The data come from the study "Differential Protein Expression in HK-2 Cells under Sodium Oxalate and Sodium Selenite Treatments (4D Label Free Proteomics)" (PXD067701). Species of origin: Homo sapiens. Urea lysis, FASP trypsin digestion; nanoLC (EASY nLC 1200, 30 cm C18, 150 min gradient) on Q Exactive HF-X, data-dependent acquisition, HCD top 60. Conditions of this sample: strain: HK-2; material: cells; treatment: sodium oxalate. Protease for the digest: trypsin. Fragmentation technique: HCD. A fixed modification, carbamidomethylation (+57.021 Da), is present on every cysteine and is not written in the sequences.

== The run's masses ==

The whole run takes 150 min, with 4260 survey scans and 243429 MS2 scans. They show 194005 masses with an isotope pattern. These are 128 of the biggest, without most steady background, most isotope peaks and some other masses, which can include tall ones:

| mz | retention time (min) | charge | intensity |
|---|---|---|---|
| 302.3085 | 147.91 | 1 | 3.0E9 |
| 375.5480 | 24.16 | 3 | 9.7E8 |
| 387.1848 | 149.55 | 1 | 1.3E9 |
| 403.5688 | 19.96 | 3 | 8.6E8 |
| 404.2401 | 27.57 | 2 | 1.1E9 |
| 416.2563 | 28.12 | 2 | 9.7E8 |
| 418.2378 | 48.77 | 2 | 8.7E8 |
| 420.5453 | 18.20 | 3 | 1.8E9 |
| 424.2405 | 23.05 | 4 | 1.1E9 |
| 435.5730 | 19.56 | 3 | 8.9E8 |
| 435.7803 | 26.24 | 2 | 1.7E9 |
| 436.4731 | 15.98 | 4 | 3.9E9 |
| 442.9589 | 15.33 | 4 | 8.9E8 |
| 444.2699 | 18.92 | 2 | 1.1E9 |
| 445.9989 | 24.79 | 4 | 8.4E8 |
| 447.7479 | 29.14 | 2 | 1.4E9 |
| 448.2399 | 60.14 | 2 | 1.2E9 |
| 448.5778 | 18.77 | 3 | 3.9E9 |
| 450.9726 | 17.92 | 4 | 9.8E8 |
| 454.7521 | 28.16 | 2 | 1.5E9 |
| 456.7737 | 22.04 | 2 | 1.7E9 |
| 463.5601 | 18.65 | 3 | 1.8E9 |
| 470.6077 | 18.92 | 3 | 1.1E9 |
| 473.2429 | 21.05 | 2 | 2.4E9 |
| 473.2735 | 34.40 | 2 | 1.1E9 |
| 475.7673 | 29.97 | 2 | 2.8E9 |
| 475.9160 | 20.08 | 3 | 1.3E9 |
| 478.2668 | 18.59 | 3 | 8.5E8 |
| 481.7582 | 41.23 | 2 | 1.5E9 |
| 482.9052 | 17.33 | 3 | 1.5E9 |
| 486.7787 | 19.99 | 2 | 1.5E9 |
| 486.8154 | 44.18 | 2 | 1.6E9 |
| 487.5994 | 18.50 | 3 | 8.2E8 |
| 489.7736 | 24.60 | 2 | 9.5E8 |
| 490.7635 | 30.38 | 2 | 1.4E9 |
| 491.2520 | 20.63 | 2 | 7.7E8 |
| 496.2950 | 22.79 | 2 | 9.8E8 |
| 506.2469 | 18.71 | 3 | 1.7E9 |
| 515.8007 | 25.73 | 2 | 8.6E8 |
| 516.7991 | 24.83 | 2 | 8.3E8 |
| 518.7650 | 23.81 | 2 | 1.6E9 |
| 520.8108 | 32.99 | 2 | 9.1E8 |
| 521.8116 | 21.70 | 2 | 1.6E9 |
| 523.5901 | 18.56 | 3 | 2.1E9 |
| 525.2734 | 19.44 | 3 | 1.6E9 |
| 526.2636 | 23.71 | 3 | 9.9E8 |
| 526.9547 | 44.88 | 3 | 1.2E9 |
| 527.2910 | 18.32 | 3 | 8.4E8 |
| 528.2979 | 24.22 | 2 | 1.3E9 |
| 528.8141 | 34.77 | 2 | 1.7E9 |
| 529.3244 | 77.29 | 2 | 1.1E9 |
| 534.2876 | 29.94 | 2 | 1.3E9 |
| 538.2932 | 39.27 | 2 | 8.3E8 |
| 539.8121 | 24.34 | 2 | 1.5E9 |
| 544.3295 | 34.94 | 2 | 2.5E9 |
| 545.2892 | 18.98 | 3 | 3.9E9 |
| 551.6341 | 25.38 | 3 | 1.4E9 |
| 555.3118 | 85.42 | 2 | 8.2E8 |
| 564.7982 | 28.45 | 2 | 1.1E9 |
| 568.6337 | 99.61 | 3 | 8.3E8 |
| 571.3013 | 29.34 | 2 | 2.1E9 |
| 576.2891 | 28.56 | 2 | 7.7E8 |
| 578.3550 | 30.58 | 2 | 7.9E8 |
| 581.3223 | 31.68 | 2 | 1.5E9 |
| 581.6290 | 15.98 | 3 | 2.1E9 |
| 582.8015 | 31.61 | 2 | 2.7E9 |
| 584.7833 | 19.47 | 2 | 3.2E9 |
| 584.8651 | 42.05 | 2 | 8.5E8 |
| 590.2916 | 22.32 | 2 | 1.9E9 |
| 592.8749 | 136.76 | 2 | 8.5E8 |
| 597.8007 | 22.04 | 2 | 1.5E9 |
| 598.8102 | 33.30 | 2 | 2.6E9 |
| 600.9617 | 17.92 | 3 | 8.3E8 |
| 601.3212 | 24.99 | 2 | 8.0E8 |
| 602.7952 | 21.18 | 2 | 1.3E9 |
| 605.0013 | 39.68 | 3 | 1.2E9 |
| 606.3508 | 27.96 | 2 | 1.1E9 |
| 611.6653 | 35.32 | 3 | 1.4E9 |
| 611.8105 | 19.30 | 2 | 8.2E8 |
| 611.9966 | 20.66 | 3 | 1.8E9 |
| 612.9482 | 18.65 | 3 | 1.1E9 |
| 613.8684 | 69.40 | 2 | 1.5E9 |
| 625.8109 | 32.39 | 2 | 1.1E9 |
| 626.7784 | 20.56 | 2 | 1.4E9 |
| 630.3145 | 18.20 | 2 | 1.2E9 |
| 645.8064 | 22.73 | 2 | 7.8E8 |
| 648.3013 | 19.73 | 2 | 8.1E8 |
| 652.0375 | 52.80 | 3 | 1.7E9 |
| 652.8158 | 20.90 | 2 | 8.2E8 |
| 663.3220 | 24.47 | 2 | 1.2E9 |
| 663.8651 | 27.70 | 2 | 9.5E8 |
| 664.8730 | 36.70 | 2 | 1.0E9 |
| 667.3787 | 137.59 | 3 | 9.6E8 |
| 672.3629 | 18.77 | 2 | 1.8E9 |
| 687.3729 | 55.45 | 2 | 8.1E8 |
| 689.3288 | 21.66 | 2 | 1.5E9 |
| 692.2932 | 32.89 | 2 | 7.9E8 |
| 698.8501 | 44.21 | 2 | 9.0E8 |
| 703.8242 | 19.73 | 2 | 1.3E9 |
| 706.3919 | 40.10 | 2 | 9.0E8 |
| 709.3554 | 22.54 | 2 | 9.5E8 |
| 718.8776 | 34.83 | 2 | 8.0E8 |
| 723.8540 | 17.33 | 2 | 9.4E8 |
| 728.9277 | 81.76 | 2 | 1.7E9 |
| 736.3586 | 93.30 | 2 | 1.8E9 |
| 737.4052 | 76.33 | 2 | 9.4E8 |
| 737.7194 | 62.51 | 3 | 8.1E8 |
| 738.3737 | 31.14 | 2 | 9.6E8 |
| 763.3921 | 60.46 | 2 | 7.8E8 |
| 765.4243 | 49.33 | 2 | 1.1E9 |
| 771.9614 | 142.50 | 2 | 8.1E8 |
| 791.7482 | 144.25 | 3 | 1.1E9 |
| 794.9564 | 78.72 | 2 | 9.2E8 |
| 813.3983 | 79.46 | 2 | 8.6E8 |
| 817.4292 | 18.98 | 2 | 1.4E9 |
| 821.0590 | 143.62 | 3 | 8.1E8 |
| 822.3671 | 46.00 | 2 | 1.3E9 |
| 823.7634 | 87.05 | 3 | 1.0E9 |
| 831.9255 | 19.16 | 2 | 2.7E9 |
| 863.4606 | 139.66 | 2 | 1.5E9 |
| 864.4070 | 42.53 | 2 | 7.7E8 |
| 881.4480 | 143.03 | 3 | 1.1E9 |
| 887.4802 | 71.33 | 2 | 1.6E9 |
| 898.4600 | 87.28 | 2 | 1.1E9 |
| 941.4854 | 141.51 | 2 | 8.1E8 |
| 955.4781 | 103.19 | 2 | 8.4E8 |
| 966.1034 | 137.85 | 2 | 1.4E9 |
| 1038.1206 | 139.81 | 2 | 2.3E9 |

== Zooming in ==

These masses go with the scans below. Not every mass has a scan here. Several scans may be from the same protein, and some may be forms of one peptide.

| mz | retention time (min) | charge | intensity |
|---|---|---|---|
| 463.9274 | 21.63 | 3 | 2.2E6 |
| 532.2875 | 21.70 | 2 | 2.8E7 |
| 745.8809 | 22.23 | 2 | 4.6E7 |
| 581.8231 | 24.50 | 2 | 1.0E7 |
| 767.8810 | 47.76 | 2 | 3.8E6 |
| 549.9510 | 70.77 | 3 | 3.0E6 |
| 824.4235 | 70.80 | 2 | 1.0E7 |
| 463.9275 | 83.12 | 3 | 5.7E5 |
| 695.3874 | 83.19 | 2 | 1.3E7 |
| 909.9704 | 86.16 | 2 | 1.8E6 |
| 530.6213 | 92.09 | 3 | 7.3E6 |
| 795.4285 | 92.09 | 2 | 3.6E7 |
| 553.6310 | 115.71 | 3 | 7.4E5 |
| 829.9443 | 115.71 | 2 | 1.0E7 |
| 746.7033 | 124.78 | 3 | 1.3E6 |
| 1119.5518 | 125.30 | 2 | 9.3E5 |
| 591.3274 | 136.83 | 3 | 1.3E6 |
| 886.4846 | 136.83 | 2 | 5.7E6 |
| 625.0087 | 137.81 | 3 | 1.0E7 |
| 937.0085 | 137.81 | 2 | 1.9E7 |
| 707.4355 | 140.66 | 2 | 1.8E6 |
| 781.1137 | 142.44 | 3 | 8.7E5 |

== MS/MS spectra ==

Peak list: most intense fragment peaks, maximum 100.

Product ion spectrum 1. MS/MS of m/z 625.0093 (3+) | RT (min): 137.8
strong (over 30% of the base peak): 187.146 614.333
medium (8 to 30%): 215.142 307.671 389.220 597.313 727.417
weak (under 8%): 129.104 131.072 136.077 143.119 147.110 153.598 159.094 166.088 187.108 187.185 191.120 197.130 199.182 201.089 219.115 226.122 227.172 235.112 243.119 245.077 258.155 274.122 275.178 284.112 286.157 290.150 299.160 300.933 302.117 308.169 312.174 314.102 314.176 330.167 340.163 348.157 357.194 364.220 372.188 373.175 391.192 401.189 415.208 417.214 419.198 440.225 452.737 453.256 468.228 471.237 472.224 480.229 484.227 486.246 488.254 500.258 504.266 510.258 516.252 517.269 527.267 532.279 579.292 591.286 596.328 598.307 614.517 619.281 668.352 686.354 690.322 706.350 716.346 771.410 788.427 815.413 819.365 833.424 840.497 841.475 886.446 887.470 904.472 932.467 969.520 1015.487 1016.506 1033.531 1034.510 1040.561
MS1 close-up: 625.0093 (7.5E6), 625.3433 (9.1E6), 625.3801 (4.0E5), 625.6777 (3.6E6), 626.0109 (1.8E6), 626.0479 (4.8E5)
Fragment assignments:
  275.178 y2 +QK
  389.220 y3 +N
  517.269 y4 +Q
  614.333 y5 +P
  307.671 y5^2
  727.417 y6 +I
  840.497 y7 +I
  969.520 y8 +E
  1040.561 y9 +A
  215.142 b2 +TI
  330.167 b3 +D
  516.252 b4 +W
  686.354 b6 +VA
  833.424 b7 +F
  904.472 b8 +A
  129.104 y1-H2O
  372.188 y3-NH3
  500.258 y4-NH3
  299.160 y5-NH3^2
  197.130 b2-H2O
  597.313 b5-H2O
  668.352 b6-H2O
  815.413 b7-H2O
  886.446 b8-H2O
  1015.487 b9-H2O
  187.146 a2
  488.254 a4
  191.120 internal AF-CO
  201.089 internal AE
  219.115 internal AF
  226.122 internal PQ
  274.122 internal DW-CO
  286.157 internal WV
  290.150 internal AFA
  302.117 internal DW
  314.176 internal AEI
  340.163 internal PQN
  348.157 internal FAE
  357.194 internal WVA
  419.198 internal AFAE
  472.224 internal DWVA
  504.266 internal WVAF
  159.094 W immonium
Candidate sequences:
1. TIDWVAFAEIIPQNQK 0.99
From: ATP synthase peripheral stalk subunit d, mitochondrial (ATP5PD, O75947)

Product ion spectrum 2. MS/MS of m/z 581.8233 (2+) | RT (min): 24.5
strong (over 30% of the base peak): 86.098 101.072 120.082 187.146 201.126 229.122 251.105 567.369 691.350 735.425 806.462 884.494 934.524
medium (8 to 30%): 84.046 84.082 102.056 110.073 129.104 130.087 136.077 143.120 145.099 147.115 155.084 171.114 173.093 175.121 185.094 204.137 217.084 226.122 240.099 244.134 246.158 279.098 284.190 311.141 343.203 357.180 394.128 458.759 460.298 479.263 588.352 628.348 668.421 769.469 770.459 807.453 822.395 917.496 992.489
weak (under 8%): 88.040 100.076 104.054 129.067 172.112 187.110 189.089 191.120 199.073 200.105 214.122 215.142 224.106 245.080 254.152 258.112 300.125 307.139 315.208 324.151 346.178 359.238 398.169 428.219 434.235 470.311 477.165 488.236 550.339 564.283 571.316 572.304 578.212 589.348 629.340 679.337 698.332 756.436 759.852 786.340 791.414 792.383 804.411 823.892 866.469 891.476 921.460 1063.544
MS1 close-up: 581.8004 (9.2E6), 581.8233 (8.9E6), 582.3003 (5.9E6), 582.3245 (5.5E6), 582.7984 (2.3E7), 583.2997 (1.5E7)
Fragment assignments:
  175.121 y1 +R
  246.158 y2 +A
  359.238 y3 +I
  460.298 y4 +T
  588.352 y5 +Q
  735.425 y6 +F
  806.462 y7 +A
  934.524 y8 +Q
  229.122 b2 +VE
  357.180 b3 +Q
  428.219 b4 +A
  917.496 y8-NH3
  458.759 y8-H2O^2
  201.126 a2
  343.203 internal QTI
  84.046 E-H2O immonium
  86.098 L/I immonium
  101.072 Q immonium
  102.056 E immonium
  120.082 F immonium
Candidate sequences:
1. VEQAFQTIAR 0.99
From: Ras-related protein Rab-7a (RAB7A, P51149)

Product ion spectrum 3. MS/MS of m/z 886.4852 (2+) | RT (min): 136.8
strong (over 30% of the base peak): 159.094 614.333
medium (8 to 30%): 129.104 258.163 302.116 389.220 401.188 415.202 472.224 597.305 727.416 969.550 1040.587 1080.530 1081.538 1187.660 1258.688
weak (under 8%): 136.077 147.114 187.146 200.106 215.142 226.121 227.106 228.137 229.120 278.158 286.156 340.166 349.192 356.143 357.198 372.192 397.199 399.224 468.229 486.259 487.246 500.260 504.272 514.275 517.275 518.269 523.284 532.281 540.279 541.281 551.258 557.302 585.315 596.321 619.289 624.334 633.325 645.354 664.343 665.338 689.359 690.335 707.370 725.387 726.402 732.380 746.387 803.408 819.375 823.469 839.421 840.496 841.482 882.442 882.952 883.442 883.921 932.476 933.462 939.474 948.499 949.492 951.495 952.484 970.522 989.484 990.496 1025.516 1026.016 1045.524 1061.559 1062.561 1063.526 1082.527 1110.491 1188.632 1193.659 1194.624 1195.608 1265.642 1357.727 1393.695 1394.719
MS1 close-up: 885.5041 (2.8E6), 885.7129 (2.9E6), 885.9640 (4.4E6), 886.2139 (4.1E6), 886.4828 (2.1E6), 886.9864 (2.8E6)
Against scan 1, this peptide measures about 101.05 Da lighter. The peaks in common include scan 1's y3, y4, y5, y6 and y7. Shifted by that mass: that scan's b3 to 229.120 (b2 here), b4 to 415.202 (b3 here), b7 to 732.380 (b6 here), b8 to 803.408 (b7 here).
Fragment assignments:
  147.114 y1 +K
  389.220 y3 +NQ
  517.275 y4 +Q
  614.333 y5 +P
  727.416 y6 +I
  840.496 y7 +I
  969.550 y8 +E
  1040.587 y9 +A
  1187.660 y10 +F
  1258.688 y11 +A
  1357.727 y12 +V
  229.120 b2 +ID
  415.202 b3 +W
  514.275 b4 +V
  732.380 b6 +AF
  803.408 b7 +A
  932.476 b8 +E
  1045.524 b9 +I
  129.104 y1-H2O
  372.192 y3-NH3
  500.260 y4-NH3
  597.305 y5-NH3
  823.469 y7-NH3
  585.315 y10-H2O^2
  397.199 b3-H2O
  226.121 internal PQ
  258.163 internal WV-CO
  286.156 internal WV
  302.116 internal DW
  340.166 internal PQN
  357.198 internal WVA
  401.188 internal DWV
  472.224 internal DWVA
  159.094 W immonium
Candidate sequences:
1. IDWVAFAEIIPQNQK 0.99
From: ATP synthase peripheral stalk subunit d, mitochondrial (ATP5PD, O75947)

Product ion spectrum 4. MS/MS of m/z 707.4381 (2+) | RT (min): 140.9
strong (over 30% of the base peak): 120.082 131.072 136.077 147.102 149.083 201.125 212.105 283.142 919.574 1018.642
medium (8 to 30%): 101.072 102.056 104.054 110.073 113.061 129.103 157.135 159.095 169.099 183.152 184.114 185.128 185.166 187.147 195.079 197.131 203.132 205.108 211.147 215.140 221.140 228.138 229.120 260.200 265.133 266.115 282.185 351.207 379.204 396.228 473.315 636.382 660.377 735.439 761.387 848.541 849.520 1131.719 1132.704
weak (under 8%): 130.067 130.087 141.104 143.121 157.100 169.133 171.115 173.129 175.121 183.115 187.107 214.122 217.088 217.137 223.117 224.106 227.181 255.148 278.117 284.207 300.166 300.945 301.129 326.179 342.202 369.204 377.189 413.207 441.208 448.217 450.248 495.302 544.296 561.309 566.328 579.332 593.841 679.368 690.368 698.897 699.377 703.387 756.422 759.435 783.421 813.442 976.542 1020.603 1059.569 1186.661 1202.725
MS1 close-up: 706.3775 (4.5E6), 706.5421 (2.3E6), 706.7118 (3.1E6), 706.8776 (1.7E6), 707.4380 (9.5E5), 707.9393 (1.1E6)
Fragment assignments:
  260.200 y2 +LK
  473.315 y4 +NV
  636.382 y5 +Y
  735.439 y6 +V
  848.541 y7 +L
  919.574 y8 +A
  1018.642 y9 +V
  1131.719 y10 +I
  212.105 b2 +NP
  283.142 b3 +A
  396.228 b4 +I
  495.302 b5 +V
  566.328 b6 +A
  129.103 y1-H2O
  130.087 y1-NH3
  195.079 b2-NH3
  265.133 b3-H2O
  266.115 b3-NH3
  379.204 b4-NH3
  255.148 a3
  282.185 internal PAI
  377.189 internal VYN
  136.077 Y immonium
Candidate sequences:
1. NPAIVALVYNVLK 0.99
From: Serine/threonine-protein phosphatase 2A 56 kDa regulatory subunit epsilon isoform (PPP2R5E, Q16537)

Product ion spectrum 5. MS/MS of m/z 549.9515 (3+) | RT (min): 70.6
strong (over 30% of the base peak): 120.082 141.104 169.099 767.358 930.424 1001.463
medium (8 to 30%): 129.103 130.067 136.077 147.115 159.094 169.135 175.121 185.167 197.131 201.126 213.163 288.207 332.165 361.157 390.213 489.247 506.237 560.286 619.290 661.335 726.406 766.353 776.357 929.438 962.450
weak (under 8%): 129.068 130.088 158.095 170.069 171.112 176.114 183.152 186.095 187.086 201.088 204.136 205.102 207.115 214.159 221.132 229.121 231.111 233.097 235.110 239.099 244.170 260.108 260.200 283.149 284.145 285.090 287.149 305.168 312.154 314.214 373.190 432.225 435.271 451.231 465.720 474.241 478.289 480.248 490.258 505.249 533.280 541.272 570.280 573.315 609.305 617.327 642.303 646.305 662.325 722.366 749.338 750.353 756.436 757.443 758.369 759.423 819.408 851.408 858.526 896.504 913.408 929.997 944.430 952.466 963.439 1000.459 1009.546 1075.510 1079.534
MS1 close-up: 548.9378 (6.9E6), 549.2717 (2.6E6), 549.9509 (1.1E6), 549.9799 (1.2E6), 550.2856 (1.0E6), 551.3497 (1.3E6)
Fragment assignments:
  175.121 y1 +R
  432.225 y3 +QE
  489.247 y4 +G
  560.286 y5 +A
  661.335 y6 +T
  776.357 y7 +D
  962.450 y8 +W
  213.163 b2 +LV
  314.214 b3 +T
  573.315 b5 +MQ
  158.095 y1-NH3
  944.430 y8-H2O
  185.167 a2
  159.094 W immonium
Candidate sequences:
1. LVTMQIWDTAGQER 0.99
From: Ras-related protein Rab-7a (RAB7A, P51149)

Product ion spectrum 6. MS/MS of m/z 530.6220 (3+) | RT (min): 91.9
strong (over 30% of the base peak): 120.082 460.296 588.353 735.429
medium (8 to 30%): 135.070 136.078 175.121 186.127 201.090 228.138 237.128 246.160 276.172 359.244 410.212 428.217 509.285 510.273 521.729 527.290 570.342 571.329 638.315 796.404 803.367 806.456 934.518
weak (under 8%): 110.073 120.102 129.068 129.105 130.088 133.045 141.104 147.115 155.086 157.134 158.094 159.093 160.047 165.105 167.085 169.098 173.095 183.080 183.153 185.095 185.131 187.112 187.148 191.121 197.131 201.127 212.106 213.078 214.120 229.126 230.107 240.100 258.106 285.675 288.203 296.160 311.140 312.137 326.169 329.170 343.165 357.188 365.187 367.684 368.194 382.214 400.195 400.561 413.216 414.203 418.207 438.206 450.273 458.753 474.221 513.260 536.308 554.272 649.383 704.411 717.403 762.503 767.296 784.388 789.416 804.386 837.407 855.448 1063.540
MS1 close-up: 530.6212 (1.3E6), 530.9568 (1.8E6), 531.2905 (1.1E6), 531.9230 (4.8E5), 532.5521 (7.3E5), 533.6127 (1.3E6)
Against scan 2, the neutral mass is about 427.21 Da heavier. Recurring here: scan 2's y1, y2, y3, y4, y5, y6, y7 and y8. Shifted by that mass: scan 2's b3 to 784.388 (b7 here).
Fragment assignments:
  175.121 y1 +R
  246.160 y2 +A
  359.244 y3 +I
  460.296 y4 +T
  588.353 y5 +Q
  735.429 y6 +F
  806.456 y7 +A
  934.518 y8 +Q
  1063.540 y9 +E
  201.090 b2 +EA
  428.217 b4 +IN
  527.290 b5 +V
  784.388 b7 +EQ
  158.094 y1-NH3
  229.126 y2-NH3
  570.342 y5-H2O
  571.329 y5-NH3
  285.675 y5-H2O^2
  717.403 y6-H2O
  789.416 y7-NH3
  458.753 y8-H2O^2
  183.080 b2-H2O
  296.160 b3-H2O
  410.212 b4-H2O
  509.285 b5-H2O
  638.315 b6-H2O
  837.407 b8-H2O
  173.095 a2
  157.134 internal AI-CO
  185.131 internal AI
  186.127 internal NV-CO
  214.120 internal NV
  228.138 internal IN
  343.165 internal NVE
  120.082 F immonium
Candidate sequences:
1. EAINVEQAFQTIAR 0.99
From: Ras-related protein Rab-7a (RAB7A, P51149)

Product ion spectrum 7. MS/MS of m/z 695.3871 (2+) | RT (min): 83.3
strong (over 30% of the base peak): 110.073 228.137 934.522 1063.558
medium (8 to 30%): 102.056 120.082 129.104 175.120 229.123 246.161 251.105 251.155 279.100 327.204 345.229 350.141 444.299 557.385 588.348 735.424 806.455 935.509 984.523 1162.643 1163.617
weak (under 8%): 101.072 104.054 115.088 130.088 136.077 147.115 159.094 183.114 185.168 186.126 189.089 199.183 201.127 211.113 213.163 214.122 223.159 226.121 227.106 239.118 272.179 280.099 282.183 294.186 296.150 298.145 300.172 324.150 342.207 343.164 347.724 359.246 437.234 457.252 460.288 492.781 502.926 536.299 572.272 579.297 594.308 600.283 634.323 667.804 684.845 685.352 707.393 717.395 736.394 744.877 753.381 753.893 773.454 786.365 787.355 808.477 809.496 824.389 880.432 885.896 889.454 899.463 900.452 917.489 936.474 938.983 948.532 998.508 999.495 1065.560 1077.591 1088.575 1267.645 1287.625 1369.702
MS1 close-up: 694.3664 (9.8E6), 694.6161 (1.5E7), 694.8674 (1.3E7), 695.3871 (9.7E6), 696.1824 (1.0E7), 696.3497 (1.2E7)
Against scan 6, this peptide measures about 200.08 Da lighter. Shared peaks include scan 6's y2, y3, y4, y5, y6, y7, y8 and y9. Shifted by that mass: scan 6's b4 to 228.137 (b2 here), b5 to 327.204 (b3 here).
Fragment assignments:
  175.120 y1 +R
  246.161 y2 +A
  359.246 y3 +I
  460.288 y4 +T
  588.348 y5 +Q
  735.424 y6 +F
  806.455 y7 +A
  934.522 y8 +Q
  1063.558 y9 +E
  1162.643 y10 +V
  228.137 b2 +IN
  327.204 b3 +V
  342.207 y3-NH3
  717.395 y6-H2O
  917.489 y8-NH3
  211.113 b2-NH3
  343.164 internal NVE
  101.072 Q immonium
  102.056 E immonium
  120.082 F immonium
Candidate sequences:
1. INVEQAFQTIAR 0.99
From: Ras-related protein Rab-7a (RAB7A, P51149)

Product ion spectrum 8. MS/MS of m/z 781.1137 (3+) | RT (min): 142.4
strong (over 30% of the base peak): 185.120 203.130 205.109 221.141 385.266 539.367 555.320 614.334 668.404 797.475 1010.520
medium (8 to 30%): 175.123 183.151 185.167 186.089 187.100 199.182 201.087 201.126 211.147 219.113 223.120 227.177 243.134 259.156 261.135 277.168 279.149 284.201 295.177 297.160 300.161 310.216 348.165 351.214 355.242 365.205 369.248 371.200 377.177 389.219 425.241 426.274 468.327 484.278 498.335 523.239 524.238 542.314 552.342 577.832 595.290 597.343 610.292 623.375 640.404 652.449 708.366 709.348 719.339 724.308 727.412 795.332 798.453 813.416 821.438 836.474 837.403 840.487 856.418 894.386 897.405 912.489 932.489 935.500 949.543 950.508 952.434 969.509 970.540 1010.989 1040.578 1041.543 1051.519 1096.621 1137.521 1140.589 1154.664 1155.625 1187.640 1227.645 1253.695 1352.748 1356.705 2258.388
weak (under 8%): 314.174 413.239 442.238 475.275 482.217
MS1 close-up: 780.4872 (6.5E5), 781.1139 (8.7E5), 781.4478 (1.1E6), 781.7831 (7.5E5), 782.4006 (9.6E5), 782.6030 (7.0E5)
Fragment assignments:
  389.219 y3 +NQK
  614.334 y5 +PQ
  727.412 y6 +I
  840.487 y7 +I
  1040.578 y9 +AE
  1187.640 y10 +F
  542.314 b9^2
  1154.664 b10 +A
  577.832 b10^2
  552.342 b5-H2O
  277.168 b5-NH3^2
Candidate sequences:
1. LALK(carb)TIDWVAFAEIIPQNQK 0.30
2. (carb)-LALKTIDWVAFAEIIPQNQK 0.05
3. another sequence or form 0.65
The site of the modification is ambiguous.
From: ATP synthase peripheral stalk subunit d, mitochondrial (ATP5PD, O75947), if the peptide is right

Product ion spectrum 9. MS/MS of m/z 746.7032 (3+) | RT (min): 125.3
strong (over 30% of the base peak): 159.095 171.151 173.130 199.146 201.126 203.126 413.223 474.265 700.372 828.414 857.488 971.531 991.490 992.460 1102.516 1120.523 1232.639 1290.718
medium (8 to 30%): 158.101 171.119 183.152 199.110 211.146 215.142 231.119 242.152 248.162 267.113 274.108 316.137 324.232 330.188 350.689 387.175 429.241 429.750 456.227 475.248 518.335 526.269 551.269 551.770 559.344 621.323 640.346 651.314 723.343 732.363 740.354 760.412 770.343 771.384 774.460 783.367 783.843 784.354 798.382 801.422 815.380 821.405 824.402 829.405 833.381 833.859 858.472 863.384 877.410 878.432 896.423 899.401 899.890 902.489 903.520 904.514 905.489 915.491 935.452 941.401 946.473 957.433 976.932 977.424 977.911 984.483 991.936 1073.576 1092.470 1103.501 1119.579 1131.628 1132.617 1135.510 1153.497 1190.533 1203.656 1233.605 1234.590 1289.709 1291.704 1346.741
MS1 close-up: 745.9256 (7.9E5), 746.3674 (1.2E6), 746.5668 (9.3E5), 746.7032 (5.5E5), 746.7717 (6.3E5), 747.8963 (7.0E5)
Fragment assignments:
  248.162 y2 +TK
  621.323 y5 +FPE
  821.405 y7 +EA
  935.452 y8 +N
  211.146 b2 +IP
  833.381 b7
  946.473 b8 +I
  1190.533 b10 +ED
  815.380 b7-H2O
  183.152 a2
Candidate sequences:
1. IPFDQMTIEDLNEAFPETK 0.80
2. another sequence or form 0.20
From: ATP synthase peripheral stalk subunit d, mitochondrial (ATP5PD, O75947), if the peptide is right

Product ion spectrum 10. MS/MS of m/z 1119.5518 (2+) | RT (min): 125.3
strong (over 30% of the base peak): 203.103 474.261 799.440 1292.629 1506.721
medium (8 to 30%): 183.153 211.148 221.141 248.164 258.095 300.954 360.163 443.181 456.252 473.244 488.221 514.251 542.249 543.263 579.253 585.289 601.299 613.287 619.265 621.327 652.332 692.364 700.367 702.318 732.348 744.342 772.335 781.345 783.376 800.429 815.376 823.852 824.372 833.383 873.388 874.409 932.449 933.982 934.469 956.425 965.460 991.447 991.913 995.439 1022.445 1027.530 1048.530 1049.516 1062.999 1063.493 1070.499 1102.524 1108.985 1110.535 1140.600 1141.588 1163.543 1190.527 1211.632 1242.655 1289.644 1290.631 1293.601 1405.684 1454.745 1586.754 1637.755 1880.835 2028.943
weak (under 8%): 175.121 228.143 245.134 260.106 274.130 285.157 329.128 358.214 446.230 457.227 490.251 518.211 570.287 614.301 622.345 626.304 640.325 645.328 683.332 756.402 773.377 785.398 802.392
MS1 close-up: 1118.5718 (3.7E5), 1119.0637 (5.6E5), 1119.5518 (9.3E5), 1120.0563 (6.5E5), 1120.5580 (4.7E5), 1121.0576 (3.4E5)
Fragment assignments:
  248.164 y2 +TK
  474.261 y4 +PE
  621.327 y5 +F
  692.364 y6 +A
  1048.530 y9 +LNE
  1163.543 y10 +D
  1405.684 y12 +IE
  1506.721 y13 +T
  1637.755 y14 +M
  1880.835 y16 +DQ
  1062.999 y18^2 +PF
  211.148 b2 +IP
  358.214 b3 +F
  473.244 b4 +D
  601.299 b5 +Q
  732.348 b6 +M
  833.383 b7 +T
  1190.527 b10 +IED
  456.252 y4-H2O
  457.227 y4-NH3
  874.409 y15-H2O^2
  815.376 b7-H2O
  1110.535 parent-H2O^2
  1063.493 y18^2 iso1
Candidate sequences:
1. IPFDQMTIEDLNEAFPETK 0.99
From: ATP synthase peripheral stalk subunit d, mitochondrial (ATP5PD, O75947)

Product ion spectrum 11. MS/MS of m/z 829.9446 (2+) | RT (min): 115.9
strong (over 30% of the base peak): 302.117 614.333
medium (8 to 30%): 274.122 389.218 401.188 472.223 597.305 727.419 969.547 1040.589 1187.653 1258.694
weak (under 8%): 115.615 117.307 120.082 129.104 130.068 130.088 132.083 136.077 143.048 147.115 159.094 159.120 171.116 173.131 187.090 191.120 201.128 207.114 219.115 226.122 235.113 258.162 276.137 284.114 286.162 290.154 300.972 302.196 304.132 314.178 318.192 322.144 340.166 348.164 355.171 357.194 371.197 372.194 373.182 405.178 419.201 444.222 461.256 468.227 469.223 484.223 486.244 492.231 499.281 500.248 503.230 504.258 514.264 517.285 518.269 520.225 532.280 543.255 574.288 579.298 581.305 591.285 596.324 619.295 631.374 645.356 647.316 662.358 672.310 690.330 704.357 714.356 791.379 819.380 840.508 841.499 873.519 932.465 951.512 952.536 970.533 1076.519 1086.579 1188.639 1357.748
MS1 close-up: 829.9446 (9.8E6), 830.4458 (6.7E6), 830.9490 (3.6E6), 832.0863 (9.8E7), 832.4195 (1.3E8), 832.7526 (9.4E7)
Against scan 3, this peptide measures about 113.08 Da lighter. The peaks in common include scan 3's y5, y6, y7, y8, y9, y10, y11 and y12. Moved by the same mass: that scan's b3 to 302.117 (b2 here), b4 to 401.188 (b3 here), b6 to 619.295 (b5 here), b7 to 690.330 (b6 here), b8 to 819.380 (b7 here).
Fragment assignments:
  147.115 y1 +K
  389.218 y3 +NQ
  517.285 y4 +Q
  614.333 y5 +P
  727.419 y6 +I
  840.508 y7 +I
  969.547 y8 +E
  1040.589 y9 +A
  1187.653 y10 +F
  1258.694 y11 +A
  1357.748 y12 +V
  302.117 b2 +DW
  401.188 b3 +V
  472.223 b4 +A
  619.295 b5 +F
  690.330 b6 +A
  819.380 b7 +E
  932.465 b8 +I
  129.104 y1-H2O
  130.088 y1-NH3
  372.194 y3-NH3
  500.248 y4-NH3
  597.305 y5-NH3
  274.122 a2
  791.379 a7
  171.116 internal VA
  191.120 internal AF-CO
  219.115 internal AF
  226.122 internal PQ
  290.154 internal AFA
  340.166 internal PQN
  357.194 internal WVA
  468.227 internal PQNQ
  120.082 F immonium
  159.094 W immonium
Candidate sequences:
1. DWVAFAEIIPQNQK 0.99
From: ATP synthase peripheral stalk subunit d, mitochondrial (ATP5PD, O75947)

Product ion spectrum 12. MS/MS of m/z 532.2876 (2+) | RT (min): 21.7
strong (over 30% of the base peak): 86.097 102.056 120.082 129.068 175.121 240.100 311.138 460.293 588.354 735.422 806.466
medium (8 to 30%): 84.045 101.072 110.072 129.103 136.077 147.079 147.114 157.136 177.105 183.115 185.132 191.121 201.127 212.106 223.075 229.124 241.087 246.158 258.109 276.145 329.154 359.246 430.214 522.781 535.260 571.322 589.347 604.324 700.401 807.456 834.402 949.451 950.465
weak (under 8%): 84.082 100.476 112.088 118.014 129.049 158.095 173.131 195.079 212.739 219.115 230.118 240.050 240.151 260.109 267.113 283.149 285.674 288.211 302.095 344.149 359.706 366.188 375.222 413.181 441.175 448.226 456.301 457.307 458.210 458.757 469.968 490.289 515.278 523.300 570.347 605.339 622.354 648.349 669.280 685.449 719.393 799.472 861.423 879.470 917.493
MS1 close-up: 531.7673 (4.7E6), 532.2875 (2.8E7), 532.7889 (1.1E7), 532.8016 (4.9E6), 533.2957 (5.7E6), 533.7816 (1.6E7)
Compared with scan 2, the neutral mass is about 99.07 Da lighter. The peaks in common include that scan's y1, y2, y3, y4, y5, y6 and y7. Shifted by that mass: scan 2's b3 to 258.109 (b2 here), b4 to 329.154 (b3 here).
Fragment assignments:
  175.121 y1 +R
  246.158 y2 +A
  359.246 y3 +I
  460.293 y4 +T
  588.354 y5 +Q
  735.422 y6 +F
  806.466 y7 +A
  258.109 b2 +EQ
  329.154 b3 +A
  158.095 y1-NH3
  570.347 y5-H2O
  571.322 y5-NH3
  285.674 y5-H2O^2
  359.706 y6-NH3^2
  917.493 y8-NH3
  458.757 y8-H2O^2
  240.100 b2-H2O
  241.087 b2-NH3
  311.138 b3-H2O
  458.210 b4-H2O
  102.056 a1
  230.118 a2
  157.136 internal IA-CO
  185.132 internal IA
  191.121 internal AF-CO
  219.115 internal AF
  448.226 internal AFQT
  84.045 E-H2O immonium
  86.097 L/I immonium
  101.072 Q immonium
  112.088 R-NH3 immonium
  120.082 F immonium
Candidate sequences:
1. EQAFQTIAR 0.99
From: Ras-related protein Rab-7a (RAB7A, P51149)

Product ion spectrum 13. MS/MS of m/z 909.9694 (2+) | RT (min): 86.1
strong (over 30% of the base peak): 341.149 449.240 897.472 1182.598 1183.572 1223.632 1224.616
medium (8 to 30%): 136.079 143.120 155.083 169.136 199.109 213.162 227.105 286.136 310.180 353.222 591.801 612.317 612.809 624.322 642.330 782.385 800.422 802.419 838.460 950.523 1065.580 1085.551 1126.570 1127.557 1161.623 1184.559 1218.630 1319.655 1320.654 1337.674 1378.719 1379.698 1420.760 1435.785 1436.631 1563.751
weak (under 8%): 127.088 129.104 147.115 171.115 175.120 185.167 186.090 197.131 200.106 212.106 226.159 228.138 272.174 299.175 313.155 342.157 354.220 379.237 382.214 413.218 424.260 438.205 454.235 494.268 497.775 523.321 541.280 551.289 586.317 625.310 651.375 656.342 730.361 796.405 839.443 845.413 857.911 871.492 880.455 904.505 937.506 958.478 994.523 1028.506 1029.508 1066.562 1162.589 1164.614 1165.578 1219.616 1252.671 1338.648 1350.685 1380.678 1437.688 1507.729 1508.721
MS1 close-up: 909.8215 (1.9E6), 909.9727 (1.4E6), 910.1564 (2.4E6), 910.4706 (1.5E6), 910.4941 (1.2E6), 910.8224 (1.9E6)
Fragment assignments:
  147.115 y1 +K
  310.180 y2 +Y
  730.361 y5 +WAY
  958.478 y7 +ID
  1029.508 y8 +A
  1126.570 y9 +P
  1223.632 y10 +P
  612.317 y10^2
  1337.674 y11 +N
  1563.751 y13 +PE
  782.385 y13^2
  353.222 b4
  129.104 y1-H2O
  1319.655 y11-H2O
  1320.654 y11-NH3
  136.079 Y immonium
Candidate sequences:
1. AALPENPPAIDWAYYK 0.99
From: ATP synthase peripheral stalk subunit d, mitochondrial (ATP5PD, O75947)

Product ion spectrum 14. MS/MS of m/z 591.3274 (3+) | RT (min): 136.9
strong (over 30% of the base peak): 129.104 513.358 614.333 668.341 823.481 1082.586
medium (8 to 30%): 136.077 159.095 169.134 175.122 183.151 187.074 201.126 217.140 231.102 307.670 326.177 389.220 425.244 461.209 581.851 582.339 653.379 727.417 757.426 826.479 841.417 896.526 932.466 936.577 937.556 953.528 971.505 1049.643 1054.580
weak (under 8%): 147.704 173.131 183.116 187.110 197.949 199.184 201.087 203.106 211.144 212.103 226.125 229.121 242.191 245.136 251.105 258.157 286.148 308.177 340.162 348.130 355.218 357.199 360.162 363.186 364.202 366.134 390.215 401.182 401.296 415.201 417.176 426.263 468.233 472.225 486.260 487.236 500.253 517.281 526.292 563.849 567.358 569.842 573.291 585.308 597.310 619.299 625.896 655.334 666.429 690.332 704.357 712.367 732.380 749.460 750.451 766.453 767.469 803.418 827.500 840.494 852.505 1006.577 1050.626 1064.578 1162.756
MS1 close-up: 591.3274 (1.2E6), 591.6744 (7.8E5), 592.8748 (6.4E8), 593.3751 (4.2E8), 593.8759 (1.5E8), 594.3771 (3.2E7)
Same neutral mass as scan 3, in a different charge state and at about the same time. The peaks in common include scan 3's b6, b7, b8, y3, y4, y5, y6 and y7.
Fragment assignments:
  389.220 y3 +NQK
  517.281 y4 +Q
  614.333 y5 +P
  307.670 y5^2
  727.417 y6 +I
  840.494 y7 +I
  229.121 b2 +ID
  415.201 b3 +W
  585.308 b5 +VA
  732.380 b6 +F
  803.418 b7 +A
  932.466 b8 +E
  129.104 y1-H2O
  500.253 y4-NH3
  597.310 y5-NH3
  823.481 y7-NH3
  201.126 a2
  357.199 internal WVA
  472.225 internal DWVA
  159.095 W immonium
Candidate sequences:
1. IDWVAFAEIIPQNQK 0.99
From: ATP synthase peripheral stalk subunit d, mitochondrial (ATP5PD, O75947)

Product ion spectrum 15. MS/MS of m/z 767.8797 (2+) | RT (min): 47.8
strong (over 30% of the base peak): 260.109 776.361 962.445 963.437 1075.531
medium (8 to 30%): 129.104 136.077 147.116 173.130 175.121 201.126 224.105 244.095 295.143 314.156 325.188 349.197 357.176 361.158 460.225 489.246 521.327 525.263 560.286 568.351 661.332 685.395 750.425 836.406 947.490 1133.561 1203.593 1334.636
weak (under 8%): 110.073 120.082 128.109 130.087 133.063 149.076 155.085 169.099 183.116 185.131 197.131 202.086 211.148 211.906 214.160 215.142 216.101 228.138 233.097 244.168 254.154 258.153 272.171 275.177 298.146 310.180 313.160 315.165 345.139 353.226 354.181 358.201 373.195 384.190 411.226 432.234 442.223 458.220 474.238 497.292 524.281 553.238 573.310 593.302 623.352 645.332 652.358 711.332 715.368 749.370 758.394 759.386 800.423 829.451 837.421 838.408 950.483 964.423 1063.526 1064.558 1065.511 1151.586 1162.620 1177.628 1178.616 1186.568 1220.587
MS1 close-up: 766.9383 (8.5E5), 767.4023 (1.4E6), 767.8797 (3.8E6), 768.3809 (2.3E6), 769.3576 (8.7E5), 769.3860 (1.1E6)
Compared with scan 5, this peptide measures about 113.09 Da lighter. Recurring here: that scan's y1, y3, y4, y5, y6, y7 and y8. Shifted by that mass: that scan's b3 to 201.126 (b2 here), b5 to 460.225 (b4 here).
Fragment assignments:
  175.121 y1 +R
  432.234 y3 +QE
  489.246 y4 +G
  560.286 y5 +A
  661.332 y6 +T
  776.361 y7 +D
  962.445 y8 +W
  1075.531 y9 +I
  1203.593 y10 +Q
  1334.636 y11 +M
  201.126 b2 +VT
  460.225 b4 +MQ
  573.310 b5 +I
  759.386 b6 +W
  1186.568 y10-NH3
  593.302 y10-H2O^2
  183.116 b2-H2O
  314.156 b3-H2O
  442.223 b4-H2O
  173.130 a2
  361.158 internal TMQ
  373.195 internal MQI
Candidate sequences:
1. VTMQIWDTAGQER 0.99
From: Ras-related protein Rab-7a (RAB7A, P51149) (or a close relative)

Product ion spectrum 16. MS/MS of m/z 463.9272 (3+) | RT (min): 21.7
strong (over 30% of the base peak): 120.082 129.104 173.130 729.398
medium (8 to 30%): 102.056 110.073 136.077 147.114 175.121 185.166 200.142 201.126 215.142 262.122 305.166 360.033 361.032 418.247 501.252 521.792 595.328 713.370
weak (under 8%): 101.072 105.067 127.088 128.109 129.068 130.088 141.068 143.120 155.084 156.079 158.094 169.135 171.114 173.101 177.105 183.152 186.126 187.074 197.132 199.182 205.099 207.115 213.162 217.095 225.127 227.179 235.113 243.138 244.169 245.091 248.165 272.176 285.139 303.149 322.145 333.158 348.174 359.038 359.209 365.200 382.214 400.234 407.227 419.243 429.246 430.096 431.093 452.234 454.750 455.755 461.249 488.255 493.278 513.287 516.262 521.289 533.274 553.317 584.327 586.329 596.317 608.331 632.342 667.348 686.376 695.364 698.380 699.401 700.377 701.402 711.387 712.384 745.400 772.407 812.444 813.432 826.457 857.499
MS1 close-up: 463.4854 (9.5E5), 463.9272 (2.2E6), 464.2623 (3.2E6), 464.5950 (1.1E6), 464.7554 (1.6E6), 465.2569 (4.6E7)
Fragment assignments:
  175.121 y1 +R
  418.247 y4 +TAA
  632.342 y6 +VD
  729.398 y7 +P
  365.200 y7^2
  493.278 y10^2 +GAK
  521.792 y11^2 +G
  595.328 y12^2 +F
  201.126 b2 +SI
  533.274 b6
  857.499 b9 +KPV
  429.246 b9^2
  608.331 b13^2
  158.094 y1-NH3
  400.234 y4-H2O
  711.387 y7-H2O
  712.384 y7-NH3
  455.755 y9-H2O^2
  513.287 y11-NH3^2
  586.329 y12-H2O^2
  173.130 a2
  101.072 internal GA-CO
  129.068 internal GA
  169.135 internal PV-CO
  177.105 internal FG-CO
  197.132 internal PV
  200.142 internal AK
  205.099 internal FG
  262.122 internal FGG
  333.158 internal FGGA
  120.082 F immonium
Candidate sequences:
1. SIFGGAKPVDTAAR 0.99
From: Eukaryotic translation initiation factor 4B (EIF4B, P23588)

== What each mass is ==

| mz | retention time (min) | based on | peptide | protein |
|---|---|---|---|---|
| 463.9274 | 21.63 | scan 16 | SIFGGAKPVDTAAR | EIF4B |
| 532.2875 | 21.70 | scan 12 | EQAFQTIAR | RAB7A |
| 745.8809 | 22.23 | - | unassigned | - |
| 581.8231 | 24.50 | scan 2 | VEQAFQTIAR | RAB7A |
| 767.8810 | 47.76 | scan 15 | VTMQIWDTAGQER | RAB7A (or a close relative) |
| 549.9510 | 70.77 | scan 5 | LVTMQIWDTAGQER | RAB7A |
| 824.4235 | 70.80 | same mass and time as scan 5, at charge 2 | LVTMQIWDTAGQER | RAB7A |
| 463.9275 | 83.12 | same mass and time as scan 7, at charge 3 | INVEQAFQTIAR | RAB7A |
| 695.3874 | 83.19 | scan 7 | INVEQAFQTIAR | RAB7A |
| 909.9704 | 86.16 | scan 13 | AALPENPPAIDWAYYK | ATP5PD |
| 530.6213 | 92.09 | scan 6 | EAINVEQAFQTIAR | RAB7A |
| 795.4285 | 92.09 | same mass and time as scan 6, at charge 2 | EAINVEQAFQTIAR | RAB7A |
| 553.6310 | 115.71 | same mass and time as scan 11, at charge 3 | DWVAFAEIIPQNQK | ATP5PD |
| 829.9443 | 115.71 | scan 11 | DWVAFAEIIPQNQK | ATP5PD |
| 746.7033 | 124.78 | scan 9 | IPFDQMTIEDLNEAFPETK (uncertain) | ATP5PD, if the peptide is right |
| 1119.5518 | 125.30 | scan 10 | IPFDQMTIEDLNEAFPETK | ATP5PD |
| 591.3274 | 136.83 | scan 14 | IDWVAFAEIIPQNQK | ATP5PD |
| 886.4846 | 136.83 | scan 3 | IDWVAFAEIIPQNQK | ATP5PD |
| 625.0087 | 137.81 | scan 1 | TIDWVAFAEIIPQNQK | ATP5PD |
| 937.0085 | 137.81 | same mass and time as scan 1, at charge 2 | TIDWVAFAEIIPQNQK | ATP5PD |
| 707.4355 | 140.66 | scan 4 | NPAIVALVYNVLK | PPP2R5E |
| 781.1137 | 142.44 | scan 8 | LALK(carb)TIDWVAFAEIIPQNQK (only a guess) | ATP5PD, if the peptide is right |

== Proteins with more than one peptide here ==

- Scans 1, 3, 10, 11, 13 and 14: 5 peptides of ATP synthase peripheral stalk subunit d, mitochondrial (ATP5PD, O75947). These scans cover residues 10-25, 43-58 and 126-144 of its 161 residues. Scans 8 and 9 may belong here too.
- Scans 2, 5, 6, 7, 12 and 15: 6 peptides of Ras-related protein Rab-7a (RAB7A, P51149). These scans cover residues 56-69 and 158-171 of its 207 residues. 1 of the peptides could also come from a close relative.